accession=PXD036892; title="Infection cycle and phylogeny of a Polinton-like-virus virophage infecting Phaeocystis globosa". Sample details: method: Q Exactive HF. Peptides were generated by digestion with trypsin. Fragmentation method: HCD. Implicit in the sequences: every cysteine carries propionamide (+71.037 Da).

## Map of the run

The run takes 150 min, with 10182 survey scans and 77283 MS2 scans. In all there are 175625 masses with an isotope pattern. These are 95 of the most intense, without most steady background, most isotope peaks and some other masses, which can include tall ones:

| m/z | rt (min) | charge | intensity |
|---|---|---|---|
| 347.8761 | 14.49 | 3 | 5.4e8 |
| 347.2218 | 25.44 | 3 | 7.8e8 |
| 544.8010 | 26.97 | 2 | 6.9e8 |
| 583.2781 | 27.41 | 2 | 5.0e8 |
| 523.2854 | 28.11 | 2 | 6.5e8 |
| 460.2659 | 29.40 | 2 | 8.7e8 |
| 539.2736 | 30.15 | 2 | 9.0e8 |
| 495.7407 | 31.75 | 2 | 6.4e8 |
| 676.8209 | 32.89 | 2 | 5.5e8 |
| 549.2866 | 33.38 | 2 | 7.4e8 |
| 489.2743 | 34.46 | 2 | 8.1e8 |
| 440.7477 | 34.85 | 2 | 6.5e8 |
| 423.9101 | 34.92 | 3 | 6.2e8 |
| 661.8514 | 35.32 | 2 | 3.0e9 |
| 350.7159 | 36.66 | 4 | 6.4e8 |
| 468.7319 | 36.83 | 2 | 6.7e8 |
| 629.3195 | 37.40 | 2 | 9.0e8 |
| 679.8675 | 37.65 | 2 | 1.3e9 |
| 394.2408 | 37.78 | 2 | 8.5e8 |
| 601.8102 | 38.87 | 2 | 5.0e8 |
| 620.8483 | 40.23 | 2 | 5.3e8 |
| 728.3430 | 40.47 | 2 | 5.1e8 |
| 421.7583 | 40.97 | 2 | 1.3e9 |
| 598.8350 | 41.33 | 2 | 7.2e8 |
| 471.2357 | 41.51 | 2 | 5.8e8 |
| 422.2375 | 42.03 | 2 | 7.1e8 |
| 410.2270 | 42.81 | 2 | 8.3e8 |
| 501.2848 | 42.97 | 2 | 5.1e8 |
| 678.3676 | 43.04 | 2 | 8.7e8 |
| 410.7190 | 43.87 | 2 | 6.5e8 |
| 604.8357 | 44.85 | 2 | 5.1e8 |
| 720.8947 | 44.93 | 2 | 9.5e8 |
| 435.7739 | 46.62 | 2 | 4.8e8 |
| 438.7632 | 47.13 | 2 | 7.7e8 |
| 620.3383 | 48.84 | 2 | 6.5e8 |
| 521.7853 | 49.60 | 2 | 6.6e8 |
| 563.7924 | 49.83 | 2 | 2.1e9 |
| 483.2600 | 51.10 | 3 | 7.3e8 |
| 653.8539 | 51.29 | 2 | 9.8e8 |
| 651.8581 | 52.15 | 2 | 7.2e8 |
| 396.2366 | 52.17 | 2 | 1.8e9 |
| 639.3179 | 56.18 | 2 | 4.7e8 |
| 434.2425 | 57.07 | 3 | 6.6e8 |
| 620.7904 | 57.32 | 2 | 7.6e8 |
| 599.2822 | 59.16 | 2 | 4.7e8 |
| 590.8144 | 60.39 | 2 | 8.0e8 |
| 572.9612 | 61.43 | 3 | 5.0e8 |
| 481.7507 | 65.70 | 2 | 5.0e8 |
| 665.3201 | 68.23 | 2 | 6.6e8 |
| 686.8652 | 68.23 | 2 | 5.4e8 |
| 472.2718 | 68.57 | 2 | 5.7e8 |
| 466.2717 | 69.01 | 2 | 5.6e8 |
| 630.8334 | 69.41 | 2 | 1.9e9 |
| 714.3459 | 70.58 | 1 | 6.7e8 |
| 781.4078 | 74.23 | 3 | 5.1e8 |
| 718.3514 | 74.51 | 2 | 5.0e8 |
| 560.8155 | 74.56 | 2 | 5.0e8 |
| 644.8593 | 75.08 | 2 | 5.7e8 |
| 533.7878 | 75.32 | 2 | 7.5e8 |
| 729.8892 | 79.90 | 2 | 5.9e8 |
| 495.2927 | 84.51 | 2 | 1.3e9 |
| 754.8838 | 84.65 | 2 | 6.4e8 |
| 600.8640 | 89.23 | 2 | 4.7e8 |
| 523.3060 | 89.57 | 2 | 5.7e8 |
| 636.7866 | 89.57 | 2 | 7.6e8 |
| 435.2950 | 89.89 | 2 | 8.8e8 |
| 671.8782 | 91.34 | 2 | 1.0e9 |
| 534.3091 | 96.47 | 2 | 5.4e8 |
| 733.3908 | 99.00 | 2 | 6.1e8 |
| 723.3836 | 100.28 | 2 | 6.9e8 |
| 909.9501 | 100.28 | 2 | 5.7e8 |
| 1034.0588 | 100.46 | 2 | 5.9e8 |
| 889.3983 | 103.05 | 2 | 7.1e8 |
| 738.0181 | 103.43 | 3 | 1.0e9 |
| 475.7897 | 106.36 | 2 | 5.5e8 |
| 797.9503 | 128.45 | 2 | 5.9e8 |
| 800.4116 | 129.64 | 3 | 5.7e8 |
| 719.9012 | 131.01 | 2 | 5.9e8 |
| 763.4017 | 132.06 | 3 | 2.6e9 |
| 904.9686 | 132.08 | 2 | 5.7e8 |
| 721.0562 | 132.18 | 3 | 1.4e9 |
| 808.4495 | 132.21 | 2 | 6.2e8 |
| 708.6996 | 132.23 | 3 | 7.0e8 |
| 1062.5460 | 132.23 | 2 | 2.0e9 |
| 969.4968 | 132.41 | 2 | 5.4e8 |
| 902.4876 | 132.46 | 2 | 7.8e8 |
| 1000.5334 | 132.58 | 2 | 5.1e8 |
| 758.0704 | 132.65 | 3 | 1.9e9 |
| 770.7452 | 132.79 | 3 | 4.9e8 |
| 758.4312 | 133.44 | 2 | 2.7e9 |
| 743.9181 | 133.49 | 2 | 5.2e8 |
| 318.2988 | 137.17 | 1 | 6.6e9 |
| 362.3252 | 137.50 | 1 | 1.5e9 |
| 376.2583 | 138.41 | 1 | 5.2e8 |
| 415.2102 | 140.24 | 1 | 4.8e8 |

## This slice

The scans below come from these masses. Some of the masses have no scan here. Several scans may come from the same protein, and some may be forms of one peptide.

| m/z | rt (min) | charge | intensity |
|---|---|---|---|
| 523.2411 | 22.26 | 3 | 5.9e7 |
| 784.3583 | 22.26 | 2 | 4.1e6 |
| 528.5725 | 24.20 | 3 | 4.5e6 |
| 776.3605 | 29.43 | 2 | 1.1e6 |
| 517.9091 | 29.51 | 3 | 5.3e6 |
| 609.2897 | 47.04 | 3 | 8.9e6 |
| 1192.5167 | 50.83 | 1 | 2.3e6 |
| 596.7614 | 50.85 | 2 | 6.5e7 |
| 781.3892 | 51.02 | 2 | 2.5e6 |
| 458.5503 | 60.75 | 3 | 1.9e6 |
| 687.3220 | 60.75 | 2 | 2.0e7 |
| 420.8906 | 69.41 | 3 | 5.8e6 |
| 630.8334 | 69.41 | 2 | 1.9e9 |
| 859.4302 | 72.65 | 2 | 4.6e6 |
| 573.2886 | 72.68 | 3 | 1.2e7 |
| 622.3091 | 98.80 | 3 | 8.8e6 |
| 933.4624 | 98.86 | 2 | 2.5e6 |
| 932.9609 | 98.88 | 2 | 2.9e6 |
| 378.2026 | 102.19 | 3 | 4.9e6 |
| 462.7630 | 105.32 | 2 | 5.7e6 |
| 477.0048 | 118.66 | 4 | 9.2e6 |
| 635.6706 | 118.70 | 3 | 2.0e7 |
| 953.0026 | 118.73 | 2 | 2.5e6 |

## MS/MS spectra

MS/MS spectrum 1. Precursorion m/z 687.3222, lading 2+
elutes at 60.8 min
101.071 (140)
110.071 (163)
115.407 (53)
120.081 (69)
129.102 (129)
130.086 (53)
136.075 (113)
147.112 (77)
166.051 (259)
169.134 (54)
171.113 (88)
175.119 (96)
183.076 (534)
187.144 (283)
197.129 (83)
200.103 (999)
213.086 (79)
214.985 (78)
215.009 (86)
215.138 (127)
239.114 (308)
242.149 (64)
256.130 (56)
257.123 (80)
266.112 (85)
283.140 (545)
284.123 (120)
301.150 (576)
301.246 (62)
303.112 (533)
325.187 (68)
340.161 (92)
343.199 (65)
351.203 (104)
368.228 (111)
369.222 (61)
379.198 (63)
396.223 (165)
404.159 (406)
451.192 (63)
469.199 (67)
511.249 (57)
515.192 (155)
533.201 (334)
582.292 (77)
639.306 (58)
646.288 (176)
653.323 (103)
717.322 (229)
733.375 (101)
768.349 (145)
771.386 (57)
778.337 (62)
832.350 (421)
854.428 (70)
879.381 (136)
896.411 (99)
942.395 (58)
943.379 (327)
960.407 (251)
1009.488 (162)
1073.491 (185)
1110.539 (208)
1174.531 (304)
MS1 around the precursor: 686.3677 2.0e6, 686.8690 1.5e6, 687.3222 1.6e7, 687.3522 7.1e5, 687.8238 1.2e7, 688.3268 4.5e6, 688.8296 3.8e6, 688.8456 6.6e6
Interpreted peaks: immonium Q (101.071), immonium H (110.071), y_1 (166.051), b_2-NH3 (183.076), int(TL-CO) (187.144), int(TL-H2O) (197.129), b_2 (200.103), int(TL) (215.138), y_2-CH4SO (239.114), int(LQ) (242.149), b_3-H2O (283.140), b_3-NH3 (284.123), b_3 (301.150), y_2 (303.112), int(QTL-H2O) (325.187), y_3-CH4SO (340.161), int(QTL) (343.199), b_4-H2O (396.223), y_3 (404.159), y_4-CH4SO (469.199), y_4-H2O (515.192), y_4 (533.201), b_6-H2O (639.306), y_5 (646.288), y_6-CH4SO (653.323), y_6 (717.322), y_7-CH4SO (768.349), y_7 (832.350), y_8-CH4SO (896.411), y_8-H2O (942.395), y_8-NH3 (943.379), y_8 (960.407), y_9-CH4SO (1009.488), y_9 (1073.491), y_10-CH4SO (1110.539), y_10 (1174.531)
Possible peptides: {"AQTLQDAIETHM(ox)": 0.99}
Source protein: Thioredoxin domain-containing protein (PANT1444_LOCUS9304, A0A7S0HKB6, Phaeocystis antarctica)

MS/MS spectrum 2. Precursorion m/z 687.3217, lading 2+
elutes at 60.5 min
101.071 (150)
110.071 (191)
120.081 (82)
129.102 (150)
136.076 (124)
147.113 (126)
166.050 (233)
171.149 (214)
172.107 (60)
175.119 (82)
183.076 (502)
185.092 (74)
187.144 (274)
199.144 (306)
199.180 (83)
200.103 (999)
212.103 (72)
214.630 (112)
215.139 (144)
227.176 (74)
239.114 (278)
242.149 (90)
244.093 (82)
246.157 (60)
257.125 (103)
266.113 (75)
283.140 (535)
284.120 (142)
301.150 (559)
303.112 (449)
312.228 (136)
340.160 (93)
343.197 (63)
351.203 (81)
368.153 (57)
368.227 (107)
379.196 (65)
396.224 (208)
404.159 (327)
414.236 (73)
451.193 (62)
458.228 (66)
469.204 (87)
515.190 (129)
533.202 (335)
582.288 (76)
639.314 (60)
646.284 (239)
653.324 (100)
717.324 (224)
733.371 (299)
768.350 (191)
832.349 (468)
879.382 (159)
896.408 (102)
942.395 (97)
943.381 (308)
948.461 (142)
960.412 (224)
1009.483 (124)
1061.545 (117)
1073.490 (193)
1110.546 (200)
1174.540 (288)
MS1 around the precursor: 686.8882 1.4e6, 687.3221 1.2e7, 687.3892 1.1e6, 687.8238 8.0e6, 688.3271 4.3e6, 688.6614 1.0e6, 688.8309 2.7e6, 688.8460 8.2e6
The same precursor as scan 1 and at about the same time. Shared peaks include that scan's y_3, y_4, y_5, y_6, y_7, y_8, y_9 and y_10.
Interpreted peaks: immonium Q (101.071), immonium H (110.071), y_1 (166.050), a_2 (172.107), b_2-NH3 (183.076), int(TL-CO) (187.144), b_2 (200.103), int(TL) (215.139), y_2-CH4SO (239.114), int(LQ) (242.149), int(QD) (244.093), b_3-H2O (283.140), b_3-NH3 (284.120), b_3 (301.150), y_2 (303.112), y_3-CH4SO (340.160), int(QTL) (343.197), int(ETH) (368.153), b_4-H2O (396.224), y_3 (404.159), b_4 (414.236), int(TLQD) (458.228), y_4-CH4SO (469.204), y_4-H2O (515.190), y_4 (533.202), y_5-CH4SO (582.288), b_6-H2O (639.314), y_5 (646.284), y_6-CH4SO (653.324), y_6 (717.324), y_7-CH4SO (768.350), y_7 (832.349), y_8-CH4SO (896.408), y_8-H2O (942.395), y_8-NH3 (943.381), y_8 (960.412), y_9 (1073.490), y_10-CH4SO (1110.546), y_10 (1174.540)
Possible peptides: {"AQTLQDAIETHM(ox)": 0.99}
Source protein: Thioredoxin domain-containing protein (PANT1444_LOCUS9304, A0A7S0HKB6, Phaeocystis antarctica)

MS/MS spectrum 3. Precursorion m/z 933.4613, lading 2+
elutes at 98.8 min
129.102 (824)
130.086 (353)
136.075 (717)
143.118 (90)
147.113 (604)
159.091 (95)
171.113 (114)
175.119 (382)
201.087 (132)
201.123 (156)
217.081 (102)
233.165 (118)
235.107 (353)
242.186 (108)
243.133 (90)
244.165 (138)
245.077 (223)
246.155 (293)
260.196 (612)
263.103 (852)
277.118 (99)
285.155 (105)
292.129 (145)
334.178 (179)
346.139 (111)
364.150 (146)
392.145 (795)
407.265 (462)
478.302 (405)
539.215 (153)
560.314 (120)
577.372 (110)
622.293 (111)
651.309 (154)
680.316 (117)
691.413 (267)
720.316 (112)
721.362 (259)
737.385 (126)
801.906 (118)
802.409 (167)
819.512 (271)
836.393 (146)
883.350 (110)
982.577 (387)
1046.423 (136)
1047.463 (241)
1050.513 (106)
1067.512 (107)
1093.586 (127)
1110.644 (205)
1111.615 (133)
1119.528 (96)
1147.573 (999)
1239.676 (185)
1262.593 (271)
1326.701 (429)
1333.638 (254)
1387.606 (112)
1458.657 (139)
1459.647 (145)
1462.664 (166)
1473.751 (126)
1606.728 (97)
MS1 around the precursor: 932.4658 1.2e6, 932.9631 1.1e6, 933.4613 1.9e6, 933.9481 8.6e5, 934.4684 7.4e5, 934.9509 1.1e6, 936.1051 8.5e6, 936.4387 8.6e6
Interpreted peaks: y_1-H2O (129.102), y_1-NH3 (130.086), immonium Y (136.075), int(VA-CO) (143.118), y_1 (147.113), int(VA) (171.113), int(SE) (217.081), a_2 (235.107), y_2-H2O (242.186), int(DE) (245.077), y_2 (260.196), b_2 (263.103), int(EF) (277.118), int(NVA) (285.155), int(QY) (292.129), a_3 (364.150), b_3 (392.145), y_3 (407.265), y_4 (478.302), b_4 (539.215), y_5 (577.372), y_6 (691.413), y_12^2 (737.385), y_13^2 (801.906), y_13^2 M+1 (802.409), y_7 (819.512), b_7 (883.350), y_8 (982.577), b_8 (1046.423), y_9-NH3 (1093.586), y_9 (1110.644), y_10 (1239.676), y_11 (1326.701), b_11 (1387.606), b_12 (1458.657), b_12 M+1 (1459.647), y_12 (1473.751)
Possible peptides: {"FDEFSEQYKNVAFLK picked at isotope +1": 0.99}
Source protein: Thioredoxin domain-containing protein (PANT1444_LOCUS9304, A0A7S0HKB6, Phaeocystis antarctica)

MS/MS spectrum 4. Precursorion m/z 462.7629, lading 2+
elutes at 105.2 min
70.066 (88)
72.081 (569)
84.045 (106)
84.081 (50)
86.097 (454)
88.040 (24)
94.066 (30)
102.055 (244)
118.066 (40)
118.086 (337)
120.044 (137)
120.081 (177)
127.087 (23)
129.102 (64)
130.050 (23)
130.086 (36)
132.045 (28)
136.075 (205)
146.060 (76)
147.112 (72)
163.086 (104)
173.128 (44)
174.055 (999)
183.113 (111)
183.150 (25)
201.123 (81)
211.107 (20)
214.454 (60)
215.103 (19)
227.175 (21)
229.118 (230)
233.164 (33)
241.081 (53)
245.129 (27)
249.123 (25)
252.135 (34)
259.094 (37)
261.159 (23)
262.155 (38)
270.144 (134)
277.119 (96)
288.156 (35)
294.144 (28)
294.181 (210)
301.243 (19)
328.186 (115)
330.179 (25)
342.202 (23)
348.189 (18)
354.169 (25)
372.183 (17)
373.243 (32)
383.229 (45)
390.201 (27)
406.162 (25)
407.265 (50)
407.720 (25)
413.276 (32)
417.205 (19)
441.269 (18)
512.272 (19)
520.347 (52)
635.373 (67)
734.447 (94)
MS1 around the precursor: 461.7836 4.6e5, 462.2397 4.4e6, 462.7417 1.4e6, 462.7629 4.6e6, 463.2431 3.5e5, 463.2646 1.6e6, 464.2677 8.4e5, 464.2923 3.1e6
Interpreted peaks: no ion series assigned
Possible peptides: no peptide assigned

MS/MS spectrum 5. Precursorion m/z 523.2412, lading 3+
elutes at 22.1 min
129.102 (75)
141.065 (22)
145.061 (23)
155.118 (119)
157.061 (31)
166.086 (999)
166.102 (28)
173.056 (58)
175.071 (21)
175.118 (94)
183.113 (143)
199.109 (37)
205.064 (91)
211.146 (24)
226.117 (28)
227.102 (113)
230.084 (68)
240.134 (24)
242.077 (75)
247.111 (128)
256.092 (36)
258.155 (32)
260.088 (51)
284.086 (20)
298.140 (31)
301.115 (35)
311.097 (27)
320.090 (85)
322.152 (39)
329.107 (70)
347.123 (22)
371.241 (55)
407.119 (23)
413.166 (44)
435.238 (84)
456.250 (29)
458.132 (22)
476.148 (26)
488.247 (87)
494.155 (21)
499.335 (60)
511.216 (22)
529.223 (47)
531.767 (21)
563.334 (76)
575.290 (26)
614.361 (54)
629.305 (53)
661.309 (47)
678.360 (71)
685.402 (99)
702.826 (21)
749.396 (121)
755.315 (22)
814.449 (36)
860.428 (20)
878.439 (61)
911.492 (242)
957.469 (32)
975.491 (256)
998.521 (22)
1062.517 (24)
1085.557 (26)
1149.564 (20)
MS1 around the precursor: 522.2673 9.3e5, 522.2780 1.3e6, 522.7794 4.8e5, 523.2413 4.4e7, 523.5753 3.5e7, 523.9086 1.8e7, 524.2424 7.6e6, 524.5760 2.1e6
Interpreted peaks: y_1 (175.118), b_2-CH4SO (183.113), b_3-CH4SO (240.134), int(GDS-H2O) (242.077), b_2 (247.111), y_2-CH4SO (258.155), int(GDS) (260.088), int(PEA) (298.140), int(M(ox)GD) (320.090), y_2 (322.152), y_3-CH4SO (371.241), int(PEAD) (413.166), y_3 (435.238), y_8-CH4SO^2 (456.250), y_8^2 (488.247), y_4-CH4SO (499.335), b_6-CH4SO (529.223), y_9^2 (531.767), y_4 (563.334), y_10^2 (575.290), y_5-CH4SO (614.361), y_12-CH4SO^2 (629.305), y_12^2 (661.309), y_5 (678.360), y_6-CH4SO (685.402), y_6 (749.396), b_8-CH4SO (755.315), y_7-H2O (860.428), y_7 (878.439), y_8-CH4SO (911.492), y_8-H2O (957.469), y_8 (975.491), y_9-CH4SO (998.521), y_9 (1062.517), y_10-CH4SO (1085.557), y_10 (1149.564)
Possible peptides: {"VM(ox)GDSSPEADKLM(ox)R": 0.99}
Source protein: Thioredoxin domain-containing protein (PANT1444_LOCUS9304, A0A7S0HKB6, Phaeocystis antarctica)

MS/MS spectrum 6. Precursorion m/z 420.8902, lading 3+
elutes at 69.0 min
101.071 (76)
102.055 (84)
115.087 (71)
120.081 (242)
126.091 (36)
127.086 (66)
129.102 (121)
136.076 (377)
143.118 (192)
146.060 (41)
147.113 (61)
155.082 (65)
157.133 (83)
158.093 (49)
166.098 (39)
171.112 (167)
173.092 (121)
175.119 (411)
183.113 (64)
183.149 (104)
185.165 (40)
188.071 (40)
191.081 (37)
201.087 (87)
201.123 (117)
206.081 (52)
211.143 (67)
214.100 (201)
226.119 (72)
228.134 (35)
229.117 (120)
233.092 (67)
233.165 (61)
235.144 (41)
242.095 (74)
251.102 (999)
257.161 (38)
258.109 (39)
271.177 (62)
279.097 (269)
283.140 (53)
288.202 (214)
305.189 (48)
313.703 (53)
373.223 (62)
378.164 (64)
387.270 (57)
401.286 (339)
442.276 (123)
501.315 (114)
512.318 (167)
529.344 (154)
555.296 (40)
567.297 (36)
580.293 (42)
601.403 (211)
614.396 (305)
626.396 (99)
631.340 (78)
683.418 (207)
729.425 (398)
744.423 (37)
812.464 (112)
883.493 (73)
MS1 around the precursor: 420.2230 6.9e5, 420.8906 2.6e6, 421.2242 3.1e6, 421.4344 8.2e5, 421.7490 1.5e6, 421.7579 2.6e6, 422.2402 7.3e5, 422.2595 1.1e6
Interpreted peaks: immonium Q (101.071), immonium E (102.055), int(GP-CO) (127.086), immonium Y (136.076), int(VA-CO) (143.118), int(GP) (155.082), y_1-NH3 (158.093), int(VA) (171.112), int(AE-CO) (173.092), y_1 (175.119), int(AE) (201.087), int(PQ) (226.119), a_2 (251.102), int(AEG) (258.109), y_2-NH3 (271.177), b_2 (279.097), int(GPQ) (283.140), y_2 (288.202), y_5-NH3^2 (305.189), y_5^2 (313.703), b_3 (378.164), y_3 (401.286), y_4-NH3 (512.318), y_4 (529.344), y_5 (626.396), y_6 (683.418), y_7 (812.464), y_8 (883.493)
Possible peptides: {"DYVAEGPQILR": 0.99}
Source protein: Ribulose bisphosphate carboxylase large chain (rbcL, G9FID8, Phaeocystis antarctica)

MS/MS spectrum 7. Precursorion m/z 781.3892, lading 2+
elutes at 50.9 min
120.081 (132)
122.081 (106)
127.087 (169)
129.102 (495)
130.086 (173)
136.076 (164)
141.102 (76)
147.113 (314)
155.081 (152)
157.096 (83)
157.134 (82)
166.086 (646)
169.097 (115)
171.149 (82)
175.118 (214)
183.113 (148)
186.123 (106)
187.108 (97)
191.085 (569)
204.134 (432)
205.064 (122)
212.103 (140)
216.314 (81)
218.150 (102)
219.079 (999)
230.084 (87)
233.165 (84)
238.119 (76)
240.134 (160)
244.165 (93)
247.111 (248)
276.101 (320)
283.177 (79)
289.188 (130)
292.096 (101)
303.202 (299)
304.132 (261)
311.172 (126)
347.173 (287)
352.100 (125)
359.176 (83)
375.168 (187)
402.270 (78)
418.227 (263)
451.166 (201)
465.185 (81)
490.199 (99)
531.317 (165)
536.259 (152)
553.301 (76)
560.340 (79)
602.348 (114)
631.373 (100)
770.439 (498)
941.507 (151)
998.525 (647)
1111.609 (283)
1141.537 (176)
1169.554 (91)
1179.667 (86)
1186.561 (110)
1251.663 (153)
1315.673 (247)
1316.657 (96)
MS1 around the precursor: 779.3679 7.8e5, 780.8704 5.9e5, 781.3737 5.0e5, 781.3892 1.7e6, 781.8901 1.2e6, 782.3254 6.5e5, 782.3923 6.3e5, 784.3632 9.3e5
Interpreted peaks: no ion series assigned
Possible peptides: no confident match

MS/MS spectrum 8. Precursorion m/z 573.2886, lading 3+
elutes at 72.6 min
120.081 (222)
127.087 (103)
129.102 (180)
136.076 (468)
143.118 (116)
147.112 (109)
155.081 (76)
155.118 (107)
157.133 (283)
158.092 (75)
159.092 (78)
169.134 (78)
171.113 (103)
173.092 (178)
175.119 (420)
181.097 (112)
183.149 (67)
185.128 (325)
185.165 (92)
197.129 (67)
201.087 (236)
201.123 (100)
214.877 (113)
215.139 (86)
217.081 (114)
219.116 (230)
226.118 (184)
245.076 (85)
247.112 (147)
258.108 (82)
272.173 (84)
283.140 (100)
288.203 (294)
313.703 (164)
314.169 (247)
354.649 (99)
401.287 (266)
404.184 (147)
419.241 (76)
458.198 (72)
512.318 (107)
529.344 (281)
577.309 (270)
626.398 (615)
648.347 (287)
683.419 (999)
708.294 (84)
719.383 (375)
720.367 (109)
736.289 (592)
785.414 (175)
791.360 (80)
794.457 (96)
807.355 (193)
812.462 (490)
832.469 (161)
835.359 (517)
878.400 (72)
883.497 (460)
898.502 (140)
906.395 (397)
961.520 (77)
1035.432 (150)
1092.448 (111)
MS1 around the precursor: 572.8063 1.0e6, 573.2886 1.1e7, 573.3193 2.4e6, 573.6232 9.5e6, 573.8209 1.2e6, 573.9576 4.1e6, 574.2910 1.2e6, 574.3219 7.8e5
Compared with scan 6, this peptide measures about 457.20 Da heavier. Recurring here: that scan's y_2, y_3, y_4, y_5, y_5^2, y_6, y_7 and y_8. Moved by the same mass: scan 6's b_2 to 736.289 (b_6 here), b_3 to 835.359 (b_7 here).
Interpreted peaks: int(GP-CO) (127.087), immonium Y (136.076), int(VA-CO) (143.118), int(GP) (155.081), y_1-NH3 (158.092), int(VA) (171.113), int(AE-CO) (173.092), y_1 (175.119), int(AE) (201.087), a_2 (217.081), int(PQ) (226.118), b_2 (245.076), int(AEG) (258.108), int(GPQ) (283.140), y_2 (288.203), y_5^2 (313.703), y_3 (401.287), b_4 (458.198), y_4-NH3 (512.318), y_4 (529.344), y_5 (626.398), y_6 (683.419), a_6 (708.294), b_6 (736.289), y_7-H2O (794.457), y_7 (812.462), b_7 (835.359), a_8 (878.400), y_8 (883.497), b_8 (906.395), b_9 (1035.432), b_10 (1092.448)
Possible peptides: {"N(deam)EGRDYVAEGPQILR": 0.98}
Source protein: Ribulose bisphosphate carboxylase large chain (rbcL, G9FID8, Phaeocystis antarctica)

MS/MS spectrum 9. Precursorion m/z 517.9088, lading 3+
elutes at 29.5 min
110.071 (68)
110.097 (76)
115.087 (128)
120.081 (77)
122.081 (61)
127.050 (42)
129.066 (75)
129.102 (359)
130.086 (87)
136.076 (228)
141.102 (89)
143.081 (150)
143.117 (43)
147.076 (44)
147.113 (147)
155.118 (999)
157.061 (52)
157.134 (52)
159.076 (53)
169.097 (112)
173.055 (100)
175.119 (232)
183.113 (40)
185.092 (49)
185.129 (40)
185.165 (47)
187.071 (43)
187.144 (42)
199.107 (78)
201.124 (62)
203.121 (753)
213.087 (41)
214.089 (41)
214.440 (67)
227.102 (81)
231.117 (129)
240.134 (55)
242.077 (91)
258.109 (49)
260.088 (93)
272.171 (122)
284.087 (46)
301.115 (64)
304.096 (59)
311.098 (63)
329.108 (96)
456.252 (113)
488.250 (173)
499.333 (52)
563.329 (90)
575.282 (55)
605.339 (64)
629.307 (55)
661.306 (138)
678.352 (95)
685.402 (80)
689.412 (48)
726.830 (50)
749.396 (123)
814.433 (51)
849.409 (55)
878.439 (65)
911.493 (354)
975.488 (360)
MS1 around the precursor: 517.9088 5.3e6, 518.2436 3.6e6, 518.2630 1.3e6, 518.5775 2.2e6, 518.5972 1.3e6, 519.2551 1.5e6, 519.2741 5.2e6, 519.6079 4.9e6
Relative to scan 5, the neutral mass is about 16.00 Da lighter. Shared peaks include scan 5's y_1, y_4, y_6, y_7, y_8, y_8^2, y_10^2 and y_12^2. Shifted by that mass: that scan's b_2 to 231.117.
Interpreted peaks: y_1 (175.119), a_2 (203.121), b_2 (231.117), int(GDS-H2O) (242.077), int(GDS) (260.088), int(MGD) (304.096), y_8-CH4SO^2 (456.252), y_8^2 (488.250), y_4-CH4SO (499.333), y_4 (563.329), y_10^2 (575.282), y_12-CH4SO^2 (629.307), y_12^2 (661.306), y_6-CH4SO (685.402), y_13^2 (726.830), y_6 (749.396), y_7 (878.439), y_8-CH4SO (911.493), y_8 (975.488)
Possible peptides: {"VMGDSSPEADKLM(ox)R": 0.99}
Source protein: Thioredoxin domain-containing protein (PANT1444_LOCUS9304, A0A7S0HKB6, Phaeocystis antarctica)

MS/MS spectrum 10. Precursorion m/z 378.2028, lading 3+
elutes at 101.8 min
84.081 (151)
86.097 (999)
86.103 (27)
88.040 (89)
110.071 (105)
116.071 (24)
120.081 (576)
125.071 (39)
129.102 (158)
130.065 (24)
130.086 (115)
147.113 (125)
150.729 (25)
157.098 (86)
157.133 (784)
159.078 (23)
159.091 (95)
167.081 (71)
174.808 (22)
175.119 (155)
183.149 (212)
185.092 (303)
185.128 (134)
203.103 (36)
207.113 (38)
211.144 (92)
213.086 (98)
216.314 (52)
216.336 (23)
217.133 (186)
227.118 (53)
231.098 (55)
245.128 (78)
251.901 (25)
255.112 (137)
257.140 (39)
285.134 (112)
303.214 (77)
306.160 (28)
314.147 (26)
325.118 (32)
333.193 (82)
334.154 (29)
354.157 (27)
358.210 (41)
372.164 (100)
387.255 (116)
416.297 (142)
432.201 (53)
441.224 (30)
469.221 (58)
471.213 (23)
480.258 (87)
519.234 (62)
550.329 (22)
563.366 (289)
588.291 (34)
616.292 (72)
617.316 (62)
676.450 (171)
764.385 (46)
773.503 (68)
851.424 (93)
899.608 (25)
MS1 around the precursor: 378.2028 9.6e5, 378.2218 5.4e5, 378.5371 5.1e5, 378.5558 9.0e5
Interpreted peaks: immonium K-NH3 (84.081), immonium L/I (86.097), immonium H (110.071), immonium F (120.081), y_1-H2O (129.102), y_1-NH3 (130.086), y_1 (147.113), int(PS-CO) (157.098), a_2 (157.133), immonium W (159.091), int(PS-H2O) (167.081), int(LP-CO) (183.149), int(PS) (185.092), b_2 (185.128), int(LP) (211.144), int(FH-CO) (257.140), int(FH) (285.134), int(FW-CO) (306.160), y_2 (333.193), int(FW) (334.154), int(SFH-H2O) (354.157), int(SFH) (372.164), int(FHF) (432.201), int(PSFH) (469.221), int(HFW) (471.213), y_3 (480.258), int(SFHF) (519.234), y_4 (617.316), y_5 (764.385), y_6 (851.424)
Possible peptides: {"ALPSFHFWK": 0.99}
Source protein: Thioredoxin domain-containing protein (PANT1444_LOCUS9304, A0A7S0HKB6, Phaeocystis antarctica)
Apparently also in the isolation window: DPFPLFLKR/3 at m/z 378.22, with y_1 (175.119), b_2 (213.086), y_2 (303.214), y_3 (416.297), y_4 (563.366), y_5 (676.450), y_6 (773.503)

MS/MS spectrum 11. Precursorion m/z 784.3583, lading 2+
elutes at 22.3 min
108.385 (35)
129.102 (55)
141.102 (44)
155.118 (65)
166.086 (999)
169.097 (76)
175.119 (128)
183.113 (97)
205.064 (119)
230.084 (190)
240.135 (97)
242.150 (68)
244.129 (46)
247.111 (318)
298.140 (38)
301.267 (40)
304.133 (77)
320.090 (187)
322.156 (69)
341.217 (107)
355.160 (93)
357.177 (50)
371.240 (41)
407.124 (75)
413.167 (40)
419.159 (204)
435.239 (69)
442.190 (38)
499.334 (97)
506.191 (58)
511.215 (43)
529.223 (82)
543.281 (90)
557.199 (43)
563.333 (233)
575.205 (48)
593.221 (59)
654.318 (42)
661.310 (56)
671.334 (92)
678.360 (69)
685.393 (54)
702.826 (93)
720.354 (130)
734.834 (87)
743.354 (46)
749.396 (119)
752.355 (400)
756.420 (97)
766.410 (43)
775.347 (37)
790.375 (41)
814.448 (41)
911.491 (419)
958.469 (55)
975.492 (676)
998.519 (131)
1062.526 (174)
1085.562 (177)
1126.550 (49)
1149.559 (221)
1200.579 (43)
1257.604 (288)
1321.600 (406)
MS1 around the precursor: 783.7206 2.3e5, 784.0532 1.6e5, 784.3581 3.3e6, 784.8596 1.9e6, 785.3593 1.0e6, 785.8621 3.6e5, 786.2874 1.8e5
The same neutral mass as scan 5, in a different charge state and at about the same time. The peaks in common include scan 5's y_3, y_4, y_5, y_6, y_8, y_9, y_10 and y_12^2.
Interpreted peaks: y_1 (175.119), b_2-CH4SO (183.113), b_3-CH4SO (240.135), b_2 (247.111), int(PEA) (298.140), b_3 (304.133), int(M(ox)GD) (320.090), y_2 (322.156), b_4-CH4SO (355.160), y_3-CH4SO (371.240), int(M(ox)GDS) (407.124), int(PEAD) (413.167), b_4 (419.159), y_3 (435.239), b_5-CH4SO (442.190), y_4-CH4SO (499.334), b_5 (506.191), b_6-CH4SO (529.223), y_4 (563.333), b_6 (593.221), y_12^2 (661.310), y_5 (678.360), y_6 (749.396), precursor-CH4SO^2 (752.355), precursor-H2O^2 (775.347), y_8-CH4SO (911.491), y_8-NH3 (958.469), y_8 (975.492), y_9-CH4SO (998.519), y_9 (1062.526), y_10-CH4SO (1085.562), y_10 (1149.559), y_11-CH4SO (1200.579), y_12-CH4SO (1257.604), y_12 (1321.600)
Possible peptides: {"VM(ox)GDSSPEADKLM(ox)R": 0.99}
Source protein: Thioredoxin domain-containing protein (PANT1444_LOCUS9304, A0A7S0HKB6, Phaeocystis antarctica)

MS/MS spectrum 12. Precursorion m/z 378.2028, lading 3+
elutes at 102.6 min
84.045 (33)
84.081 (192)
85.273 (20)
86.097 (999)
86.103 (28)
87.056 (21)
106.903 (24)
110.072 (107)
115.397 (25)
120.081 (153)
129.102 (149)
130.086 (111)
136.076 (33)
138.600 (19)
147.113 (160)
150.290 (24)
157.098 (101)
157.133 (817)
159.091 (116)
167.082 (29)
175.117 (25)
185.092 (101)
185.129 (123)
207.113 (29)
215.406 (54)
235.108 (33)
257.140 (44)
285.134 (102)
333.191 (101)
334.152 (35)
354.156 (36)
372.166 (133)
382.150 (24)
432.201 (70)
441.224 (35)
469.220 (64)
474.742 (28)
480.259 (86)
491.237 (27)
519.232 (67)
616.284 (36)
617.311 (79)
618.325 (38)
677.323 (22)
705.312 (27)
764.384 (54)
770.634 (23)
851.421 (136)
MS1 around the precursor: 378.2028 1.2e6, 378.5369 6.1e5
The same precursor as scan 10. The peaks in common include scan 10's b_2, y_1, y_2, y_3, y_4, y_5 and y_6.
Interpreted peaks: immonium K-NH3 (84.081), immonium L/I (86.097), immonium H (110.072), immonium F (120.081), y_1-H2O (129.102), y_1-NH3 (130.086), y_1 (147.113), int(PS-CO) (157.098), a_2 (157.133), immonium W (159.091), int(PS-H2O) (167.082), int(PS) (185.092), b_2 (185.129), int(SF-CO) (207.113), int(SF) (235.108), int(FH-CO) (257.140), int(FH) (285.134), y_2 (333.191), int(FW) (334.152), int(SFH-H2O) (354.156), int(SFH) (372.166), int(FHF) (432.201), int(PSFH) (469.220), y_7^2 (474.742), y_3 (480.259), int(SFHF) (519.232), int(PSFHF) (616.284), y_4 (617.311), y_5 (764.384), y_6 (851.421)
Possible peptides: {"ALPSFHFWK": 0.99}
Source protein: Thioredoxin domain-containing protein (PANT1444_LOCUS9304, A0A7S0HKB6, Phaeocystis antarctica)

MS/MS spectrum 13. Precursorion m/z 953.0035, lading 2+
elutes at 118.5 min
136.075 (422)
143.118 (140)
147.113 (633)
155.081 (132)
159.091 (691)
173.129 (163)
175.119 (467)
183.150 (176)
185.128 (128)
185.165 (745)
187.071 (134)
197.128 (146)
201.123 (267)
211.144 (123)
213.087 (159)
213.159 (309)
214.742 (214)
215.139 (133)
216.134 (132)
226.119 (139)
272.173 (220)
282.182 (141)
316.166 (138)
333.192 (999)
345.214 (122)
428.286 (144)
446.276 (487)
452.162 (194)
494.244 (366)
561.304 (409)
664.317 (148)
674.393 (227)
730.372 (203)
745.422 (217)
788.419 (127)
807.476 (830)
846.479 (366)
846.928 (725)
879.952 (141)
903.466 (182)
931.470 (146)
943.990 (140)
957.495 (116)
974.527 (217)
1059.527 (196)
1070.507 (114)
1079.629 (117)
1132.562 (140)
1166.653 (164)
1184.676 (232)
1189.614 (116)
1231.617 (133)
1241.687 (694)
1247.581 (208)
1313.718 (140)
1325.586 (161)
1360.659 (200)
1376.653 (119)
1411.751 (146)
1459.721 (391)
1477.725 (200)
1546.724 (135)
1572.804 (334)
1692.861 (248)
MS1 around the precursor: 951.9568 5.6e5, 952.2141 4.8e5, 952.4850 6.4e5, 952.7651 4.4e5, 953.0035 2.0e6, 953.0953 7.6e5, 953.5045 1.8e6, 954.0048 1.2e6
Interpreted peaks: y_1 (147.113), immonium W (159.091), b_2 (187.071), y_2-NH3 (316.166), y_2 (333.192), y_3 (446.276), y_4 (561.304), y_5 (674.393), y_6 (745.422), y_7 (846.479), y_8-NH3 (957.495), y_8 (974.527), y_10-H2O (1166.653), y_10 (1184.676), y_11 (1241.687)
Possible peptides: {"DAAKTCGPLQTALDLWK picked at isotope +3": 0.90}
Source protein: Ribulose bisphosphate carboxylase large chain (rbcL, G9FID8, Phaeocystis antarctica)

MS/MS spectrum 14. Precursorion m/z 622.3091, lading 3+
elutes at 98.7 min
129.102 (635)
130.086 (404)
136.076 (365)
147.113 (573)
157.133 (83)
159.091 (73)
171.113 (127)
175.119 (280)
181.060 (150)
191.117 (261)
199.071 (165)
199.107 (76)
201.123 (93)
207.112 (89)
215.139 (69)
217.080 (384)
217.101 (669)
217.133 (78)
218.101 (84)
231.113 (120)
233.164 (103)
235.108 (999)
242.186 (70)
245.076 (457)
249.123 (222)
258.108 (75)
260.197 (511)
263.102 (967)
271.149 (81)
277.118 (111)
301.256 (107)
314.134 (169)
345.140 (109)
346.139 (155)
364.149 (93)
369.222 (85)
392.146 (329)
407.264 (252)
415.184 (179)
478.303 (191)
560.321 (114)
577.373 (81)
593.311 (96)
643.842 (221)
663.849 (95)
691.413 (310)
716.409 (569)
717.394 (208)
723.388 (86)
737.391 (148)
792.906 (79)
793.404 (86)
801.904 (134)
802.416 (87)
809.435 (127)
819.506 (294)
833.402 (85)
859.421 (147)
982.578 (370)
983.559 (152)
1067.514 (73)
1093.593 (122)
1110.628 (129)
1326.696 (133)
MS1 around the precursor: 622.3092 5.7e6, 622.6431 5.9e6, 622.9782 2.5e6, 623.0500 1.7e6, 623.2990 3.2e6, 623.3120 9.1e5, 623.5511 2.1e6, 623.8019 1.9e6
Interpreted peaks: y_1-H2O (129.102), y_1-NH3 (130.086), immonium Y (136.076), y_1 (147.113), int(VA) (171.113), int(SE-H2O) (199.071), int(SE) (217.080), a_2 (235.108), y_2-H2O (242.186), int(DE) (245.076), int(EF-CO) (249.123), int(EQ) (258.108), y_2 (260.197), b_2 (263.102), int(EF) (277.118), int(SEQ) (345.140), a_3 (364.149), b_3 (392.146), y_3 (407.264), y_4 (478.303), y_5 (577.373), y_11^2 (663.849), y_6 (691.413), y_12^2 (737.391), y_13-H2O^2 (792.906), y_13-NH3^2 (793.404), y_13^2 (801.904), y_7 (819.506), y_14^2 (859.421), y_8 (982.578), y_9-NH3 (1093.593), y_9 (1110.628), y_11 (1326.696)
Possible peptides: {"FDEFSEQYKNVAFLK": 0.99}
Source protein: Thioredoxin domain-containing protein (PANT1444_LOCUS9304, A0A7S0HKB6, Phaeocystis antarctica)

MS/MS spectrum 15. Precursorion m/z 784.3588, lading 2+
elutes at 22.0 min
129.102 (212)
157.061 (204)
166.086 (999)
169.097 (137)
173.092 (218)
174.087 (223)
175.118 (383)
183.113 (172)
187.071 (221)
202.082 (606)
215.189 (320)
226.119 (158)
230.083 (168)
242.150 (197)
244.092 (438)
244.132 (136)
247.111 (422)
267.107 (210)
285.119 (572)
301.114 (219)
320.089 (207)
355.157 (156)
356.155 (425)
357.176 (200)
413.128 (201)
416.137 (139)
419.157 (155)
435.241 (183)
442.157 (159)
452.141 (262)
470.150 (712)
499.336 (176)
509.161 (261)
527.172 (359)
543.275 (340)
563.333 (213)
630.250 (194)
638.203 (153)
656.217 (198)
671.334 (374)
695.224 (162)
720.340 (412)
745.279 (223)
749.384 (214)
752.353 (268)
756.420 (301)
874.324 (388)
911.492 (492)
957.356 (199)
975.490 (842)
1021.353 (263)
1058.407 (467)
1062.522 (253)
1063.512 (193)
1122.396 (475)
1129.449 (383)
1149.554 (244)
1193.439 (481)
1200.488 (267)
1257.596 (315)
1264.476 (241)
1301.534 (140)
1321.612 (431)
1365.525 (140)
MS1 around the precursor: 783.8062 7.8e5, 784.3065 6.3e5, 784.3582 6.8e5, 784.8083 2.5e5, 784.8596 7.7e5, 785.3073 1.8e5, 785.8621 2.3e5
Same precursor as scan 11 and at about the same time. Shared peaks include that scan's y_1, y_3, y_4, y_6, y_8, y_9, y_10 and y_12.
Interpreted peaks: y_1 (175.118), b_2-CH4SO (183.113), b_2 (247.111), b_4 (419.157), y_3 (435.241), y_4-CH4SO (499.336), y_4 (563.333), y_6 (749.384), precursor-CH4SO^2 (752.353), y_8-CH4SO (911.492), y_8 (975.490), y_9 (1062.522), y_10 (1149.554), y_12-CH4SO (1257.596), y_12 (1321.612)
Possible peptides: {"VM(ox)GDSSPEADKLM(ox)R": 0.99}
Source protein: Thioredoxin domain-containing protein (PANT1444_LOCUS9304, A0A7S0HKB6, Phaeocystis antarctica)

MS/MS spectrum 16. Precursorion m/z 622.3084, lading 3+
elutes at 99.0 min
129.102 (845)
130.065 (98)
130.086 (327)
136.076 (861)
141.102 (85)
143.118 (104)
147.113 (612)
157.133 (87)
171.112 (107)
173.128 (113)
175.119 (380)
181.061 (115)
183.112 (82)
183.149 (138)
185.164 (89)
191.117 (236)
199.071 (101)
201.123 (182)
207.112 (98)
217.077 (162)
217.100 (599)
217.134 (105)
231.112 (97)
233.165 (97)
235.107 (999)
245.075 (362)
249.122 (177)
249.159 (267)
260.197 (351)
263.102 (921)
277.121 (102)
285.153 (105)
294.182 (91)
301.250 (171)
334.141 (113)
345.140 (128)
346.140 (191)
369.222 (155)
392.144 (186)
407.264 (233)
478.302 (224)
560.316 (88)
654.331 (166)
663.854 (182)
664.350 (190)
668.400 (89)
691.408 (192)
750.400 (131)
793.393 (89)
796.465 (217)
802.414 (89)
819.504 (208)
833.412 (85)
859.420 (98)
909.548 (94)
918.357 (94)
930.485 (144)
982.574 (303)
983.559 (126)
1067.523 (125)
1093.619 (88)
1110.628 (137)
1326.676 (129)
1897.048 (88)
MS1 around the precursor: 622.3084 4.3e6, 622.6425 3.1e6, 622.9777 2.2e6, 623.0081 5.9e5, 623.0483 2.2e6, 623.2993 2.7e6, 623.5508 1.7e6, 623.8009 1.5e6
Same precursor as scan 14 and at about the same time. The peaks in common include that scan's y_3, y_4, y_6, y_7, y_8, y_9, y_11^2 and y_14^2.
Interpreted peaks: y_1-H2O (129.102), y_1-NH3 (130.086), immonium Y (136.076), int(VA-CO) (143.118), y_1 (147.113), int(VA) (171.112), a_2 (235.107), int(DE) (245.075), y_2 (260.197), b_2 (263.102), int(NVA) (285.153), int(SEQ) (345.140), b_3 (392.144), y_3 (407.264), y_4 (478.302), y_11^2 (663.854), y_11^2 M+1 (664.350), y_6 (691.408), y_13-NH3^2 (793.393), y_7 (819.504), y_14^2 (859.420), y_8 (982.574), y_9 (1110.628)
Possible peptides: {"FDEFSEQYKNVAFLK": 0.99}
Source protein: Thioredoxin domain-containing protein (PANT1444_LOCUS9304, A0A7S0HKB6, Phaeocystis antarctica)

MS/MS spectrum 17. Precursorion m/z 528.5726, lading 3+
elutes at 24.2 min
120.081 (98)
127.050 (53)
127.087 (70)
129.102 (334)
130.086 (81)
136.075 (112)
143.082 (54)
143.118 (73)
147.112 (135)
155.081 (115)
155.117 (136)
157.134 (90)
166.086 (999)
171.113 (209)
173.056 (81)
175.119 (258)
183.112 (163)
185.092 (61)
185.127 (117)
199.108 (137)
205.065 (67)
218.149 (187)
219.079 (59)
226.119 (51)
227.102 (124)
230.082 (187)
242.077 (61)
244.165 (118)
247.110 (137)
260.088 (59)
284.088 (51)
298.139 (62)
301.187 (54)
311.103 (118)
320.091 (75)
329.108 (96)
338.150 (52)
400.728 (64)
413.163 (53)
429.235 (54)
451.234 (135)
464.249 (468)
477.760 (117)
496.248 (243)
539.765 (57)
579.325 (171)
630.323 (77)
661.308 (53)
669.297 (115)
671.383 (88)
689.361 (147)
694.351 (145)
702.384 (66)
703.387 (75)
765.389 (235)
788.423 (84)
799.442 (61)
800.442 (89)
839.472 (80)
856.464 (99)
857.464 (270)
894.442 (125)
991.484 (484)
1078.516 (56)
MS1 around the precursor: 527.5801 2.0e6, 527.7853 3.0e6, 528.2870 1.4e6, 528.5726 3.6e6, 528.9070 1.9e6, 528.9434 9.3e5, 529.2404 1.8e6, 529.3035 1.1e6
Against scan 15, this peptide measures about 15.99 Da heavier. Shared peaks include that scan's b_2 and y_1. Shifted by that mass: that scan's y_3 to 451.234, y_4 to 579.325, y_6 to 765.389, y_8 to 991.484, y_9 to 1078.516.
Interpreted peaks: y_1 (175.119), b_2-CH4SO (183.112), y_3^2 (226.119), int(GDS-H2O) (242.077), b_2 (247.110), int(GDS) (260.088), int(PEA) (298.139), int(M(ox)GD) (320.091), y_2 (338.150), int(PEAD) (413.163), y_3 (451.234), y_8^2 (496.248), y_9^2 (539.765), y_4 (579.325), y_12^2 (669.297), y_5 (694.351), y_6 (765.389), y_7 (894.442), y_8 (991.484), y_9 (1078.516)
Possible peptides: {"VM(ox)GDSSPEADKLM(diox)R": 0.90}
Source protein: Thioredoxin domain-containing protein (PANT1444_LOCUS9304, A0A7S0HKB6, Phaeocystis antarctica)

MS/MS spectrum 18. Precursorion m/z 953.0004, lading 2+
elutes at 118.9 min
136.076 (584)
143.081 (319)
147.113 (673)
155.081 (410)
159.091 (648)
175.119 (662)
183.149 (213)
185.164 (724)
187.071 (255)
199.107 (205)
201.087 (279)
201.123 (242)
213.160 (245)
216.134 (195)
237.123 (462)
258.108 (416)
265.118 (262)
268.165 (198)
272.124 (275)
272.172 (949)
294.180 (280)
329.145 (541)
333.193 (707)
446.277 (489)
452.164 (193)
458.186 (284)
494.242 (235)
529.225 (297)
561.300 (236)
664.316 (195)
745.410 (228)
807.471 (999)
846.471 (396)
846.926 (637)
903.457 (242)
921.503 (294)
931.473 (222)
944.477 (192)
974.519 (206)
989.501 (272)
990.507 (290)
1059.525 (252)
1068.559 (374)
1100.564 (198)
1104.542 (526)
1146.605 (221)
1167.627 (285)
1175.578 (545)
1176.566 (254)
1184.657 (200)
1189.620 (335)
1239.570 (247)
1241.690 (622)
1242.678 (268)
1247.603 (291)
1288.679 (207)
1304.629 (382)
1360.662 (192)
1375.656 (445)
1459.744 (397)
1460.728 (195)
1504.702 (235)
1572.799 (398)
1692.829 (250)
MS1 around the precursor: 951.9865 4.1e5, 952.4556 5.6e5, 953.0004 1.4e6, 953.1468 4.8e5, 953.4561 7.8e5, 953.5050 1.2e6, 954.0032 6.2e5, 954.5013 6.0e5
Interpreted peaks: y_1 (147.113), immonium W (159.091), b_2 (187.071), b_3 (258.108), int(GPL) (268.165), y_2 (333.193), y_3 (446.277), y_4 (561.300), y_6 (745.410), y_7 (846.471), y_8 (974.519), y_10-NH3 (1167.627), y_10 (1184.657), y_11 (1241.690)
Possible peptides: {"DAAKTCGPLQTALDLWK picked at isotope +3": 0.99}
Source protein: Ribulose bisphosphate carboxylase large chain (rbcL, G9FID8, Phaeocystis antarctica)

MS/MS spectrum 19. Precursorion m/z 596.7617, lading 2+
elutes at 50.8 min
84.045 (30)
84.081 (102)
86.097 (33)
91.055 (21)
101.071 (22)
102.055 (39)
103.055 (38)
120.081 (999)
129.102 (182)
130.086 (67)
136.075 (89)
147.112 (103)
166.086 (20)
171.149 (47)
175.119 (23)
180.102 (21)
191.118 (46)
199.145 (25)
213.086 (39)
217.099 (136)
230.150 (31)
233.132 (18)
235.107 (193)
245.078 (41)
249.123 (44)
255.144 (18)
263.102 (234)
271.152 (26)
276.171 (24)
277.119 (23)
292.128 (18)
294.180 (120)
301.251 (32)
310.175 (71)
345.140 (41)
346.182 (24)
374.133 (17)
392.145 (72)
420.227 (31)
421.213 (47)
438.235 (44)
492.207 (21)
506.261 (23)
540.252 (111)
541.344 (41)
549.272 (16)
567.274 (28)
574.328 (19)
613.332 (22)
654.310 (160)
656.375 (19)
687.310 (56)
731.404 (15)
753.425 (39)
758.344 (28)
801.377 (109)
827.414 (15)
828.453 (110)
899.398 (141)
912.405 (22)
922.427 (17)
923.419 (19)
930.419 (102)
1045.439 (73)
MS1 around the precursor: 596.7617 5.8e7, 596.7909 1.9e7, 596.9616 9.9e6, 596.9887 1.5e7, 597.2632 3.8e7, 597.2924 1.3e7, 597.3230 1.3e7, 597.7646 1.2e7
Against scan 16, this peptide measures about 672.39 Da lighter. Recurring here: scan 16's b_2, b_3 and y_1. Moved by the same mass: scan 16's y_8 to 310.175 (y_2 here), y_9 to 438.235 (y_3 here).
Interpreted peaks: immonium E-H2O (84.045), immonium K-NH3 (84.081), immonium Q (101.071), immonium E (102.055), immonium F (120.081), y_1-H2O (129.102), y_1-NH3 (130.086), immonium Y (136.075), y_1 (147.112), a_2 (235.107), int(DE) (245.078), int(EF-CO) (249.123), b_2 (263.102), int(EF) (277.119), int(QY) (292.128), y_2 (310.175), int(SEQ) (345.140), b_3-H2O (374.133), b_3 (392.145), y_3-H2O (420.227), y_3-NH3 (421.213), y_3 (438.235), int(FSEQ) (492.207), y_4-H2O (549.272), y_4 (567.274), y_5 (654.310), y_6 (801.377), y_7-H2O (912.405), y_7 (930.419), y_8 (1045.439)
Possible peptides: {"FDEFSEQYK": 0.99}
Source protein: Thioredoxin domain-containing protein (PANT1444_LOCUS9304, A0A7S0HKB6, Phaeocystis antarctica)
Apparently also in the isolation window: GGRPGDFPDFK/2 at m/z 596.79, with b_3 (271.152), y_2 (294.180), y_4 (506.261), b_6 (540.252), b_9 (899.398), y_8 (922.427)

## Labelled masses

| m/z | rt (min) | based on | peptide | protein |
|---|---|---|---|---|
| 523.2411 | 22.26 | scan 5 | VM(ox)GDSSPEADKLM(ox)R | Thioredoxin domain-containing protein (A0A7S0HKB6) |
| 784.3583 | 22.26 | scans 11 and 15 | VM(ox)GDSSPEADKLM(ox)R | Thioredoxin domain-containing protein (A0A7S0HKB6) |
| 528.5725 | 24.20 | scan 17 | VM(ox)GDSSPEADKLM(diox)R | Thioredoxin domain-containing protein (A0A7S0HKB6) |
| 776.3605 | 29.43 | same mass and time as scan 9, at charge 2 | VMGDSSPEADKLM(ox)R | Thioredoxin domain-containing protein (A0A7S0HKB6) |
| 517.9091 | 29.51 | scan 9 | VMGDSSPEADKLM(ox)R | Thioredoxin domain-containing protein (A0A7S0HKB6) |
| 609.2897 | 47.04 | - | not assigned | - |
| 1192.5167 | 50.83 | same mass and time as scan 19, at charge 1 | FDEFSEQYK | Thioredoxin domain-containing protein (A0A7S0HKB6) |
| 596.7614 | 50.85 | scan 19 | FDEFSEQYK | Thioredoxin domain-containing protein (A0A7S0HKB6) |
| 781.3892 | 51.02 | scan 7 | not assigned | - |
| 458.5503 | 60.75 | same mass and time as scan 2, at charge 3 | AQTLQDAIETHM(ox) | Thioredoxin domain-containing protein (A0A7S0HKB6) |
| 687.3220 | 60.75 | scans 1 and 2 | AQTLQDAIETHM(ox) | Thioredoxin domain-containing protein (A0A7S0HKB6) |
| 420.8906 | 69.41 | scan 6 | DYVAEGPQILR | rbcL |
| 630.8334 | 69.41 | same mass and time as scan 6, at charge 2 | DYVAEGPQILR | rbcL |
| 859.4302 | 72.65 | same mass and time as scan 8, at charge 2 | N(deam)EGRDYVAEGPQILR | rbcL |
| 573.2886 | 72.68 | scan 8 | N(deam)EGRDYVAEGPQILR | rbcL |
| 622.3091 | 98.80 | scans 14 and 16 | FDEFSEQYKNVAFLK | Thioredoxin domain-containing protein (A0A7S0HKB6) |
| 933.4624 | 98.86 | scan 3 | FDEFSEQYKNVAFLK picked at isotope +1 | Thioredoxin domain-containing protein (A0A7S0HKB6) |
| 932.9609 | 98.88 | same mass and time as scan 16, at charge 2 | FDEFSEQYKNVAFLK | Thioredoxin domain-containing protein (A0A7S0HKB6) |
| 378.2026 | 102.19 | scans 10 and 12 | ALPSFHFWK | Thioredoxin domain-containing protein (A0A7S0HKB6) |
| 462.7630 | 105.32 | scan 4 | not assigned | - |
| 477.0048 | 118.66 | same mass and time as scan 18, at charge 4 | DAAKTCGPLQTALDLWK picked at isotope +3 | rbcL |
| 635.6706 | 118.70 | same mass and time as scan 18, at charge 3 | DAAKTCGPLQTALDLWK picked at isotope +3 | rbcL |
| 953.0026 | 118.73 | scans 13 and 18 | DAAKTCGPLQTALDLWK picked at isotope +3 | rbcL |

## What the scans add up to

- Scans 1, 2, 3, 5, 9, 10, 11, 12, 14, 15, 16, 17 and 19: 5 peptides of Thioredoxin domain-containing protein (PANT1444_LOCUS9304, A0A7S0HKB6, Phaeocystis antarctica). These scans cover residues 82-110, 116-124 and 137-148 of its 149 residues.
- Scans 6, 8, 13 and 18: 3 peptides of Ribulose bisphosphate carboxylase large chain (rbcL, G9FID8, Phaeocystis antarctica). These scans cover residues 435-466 of its 488 residues.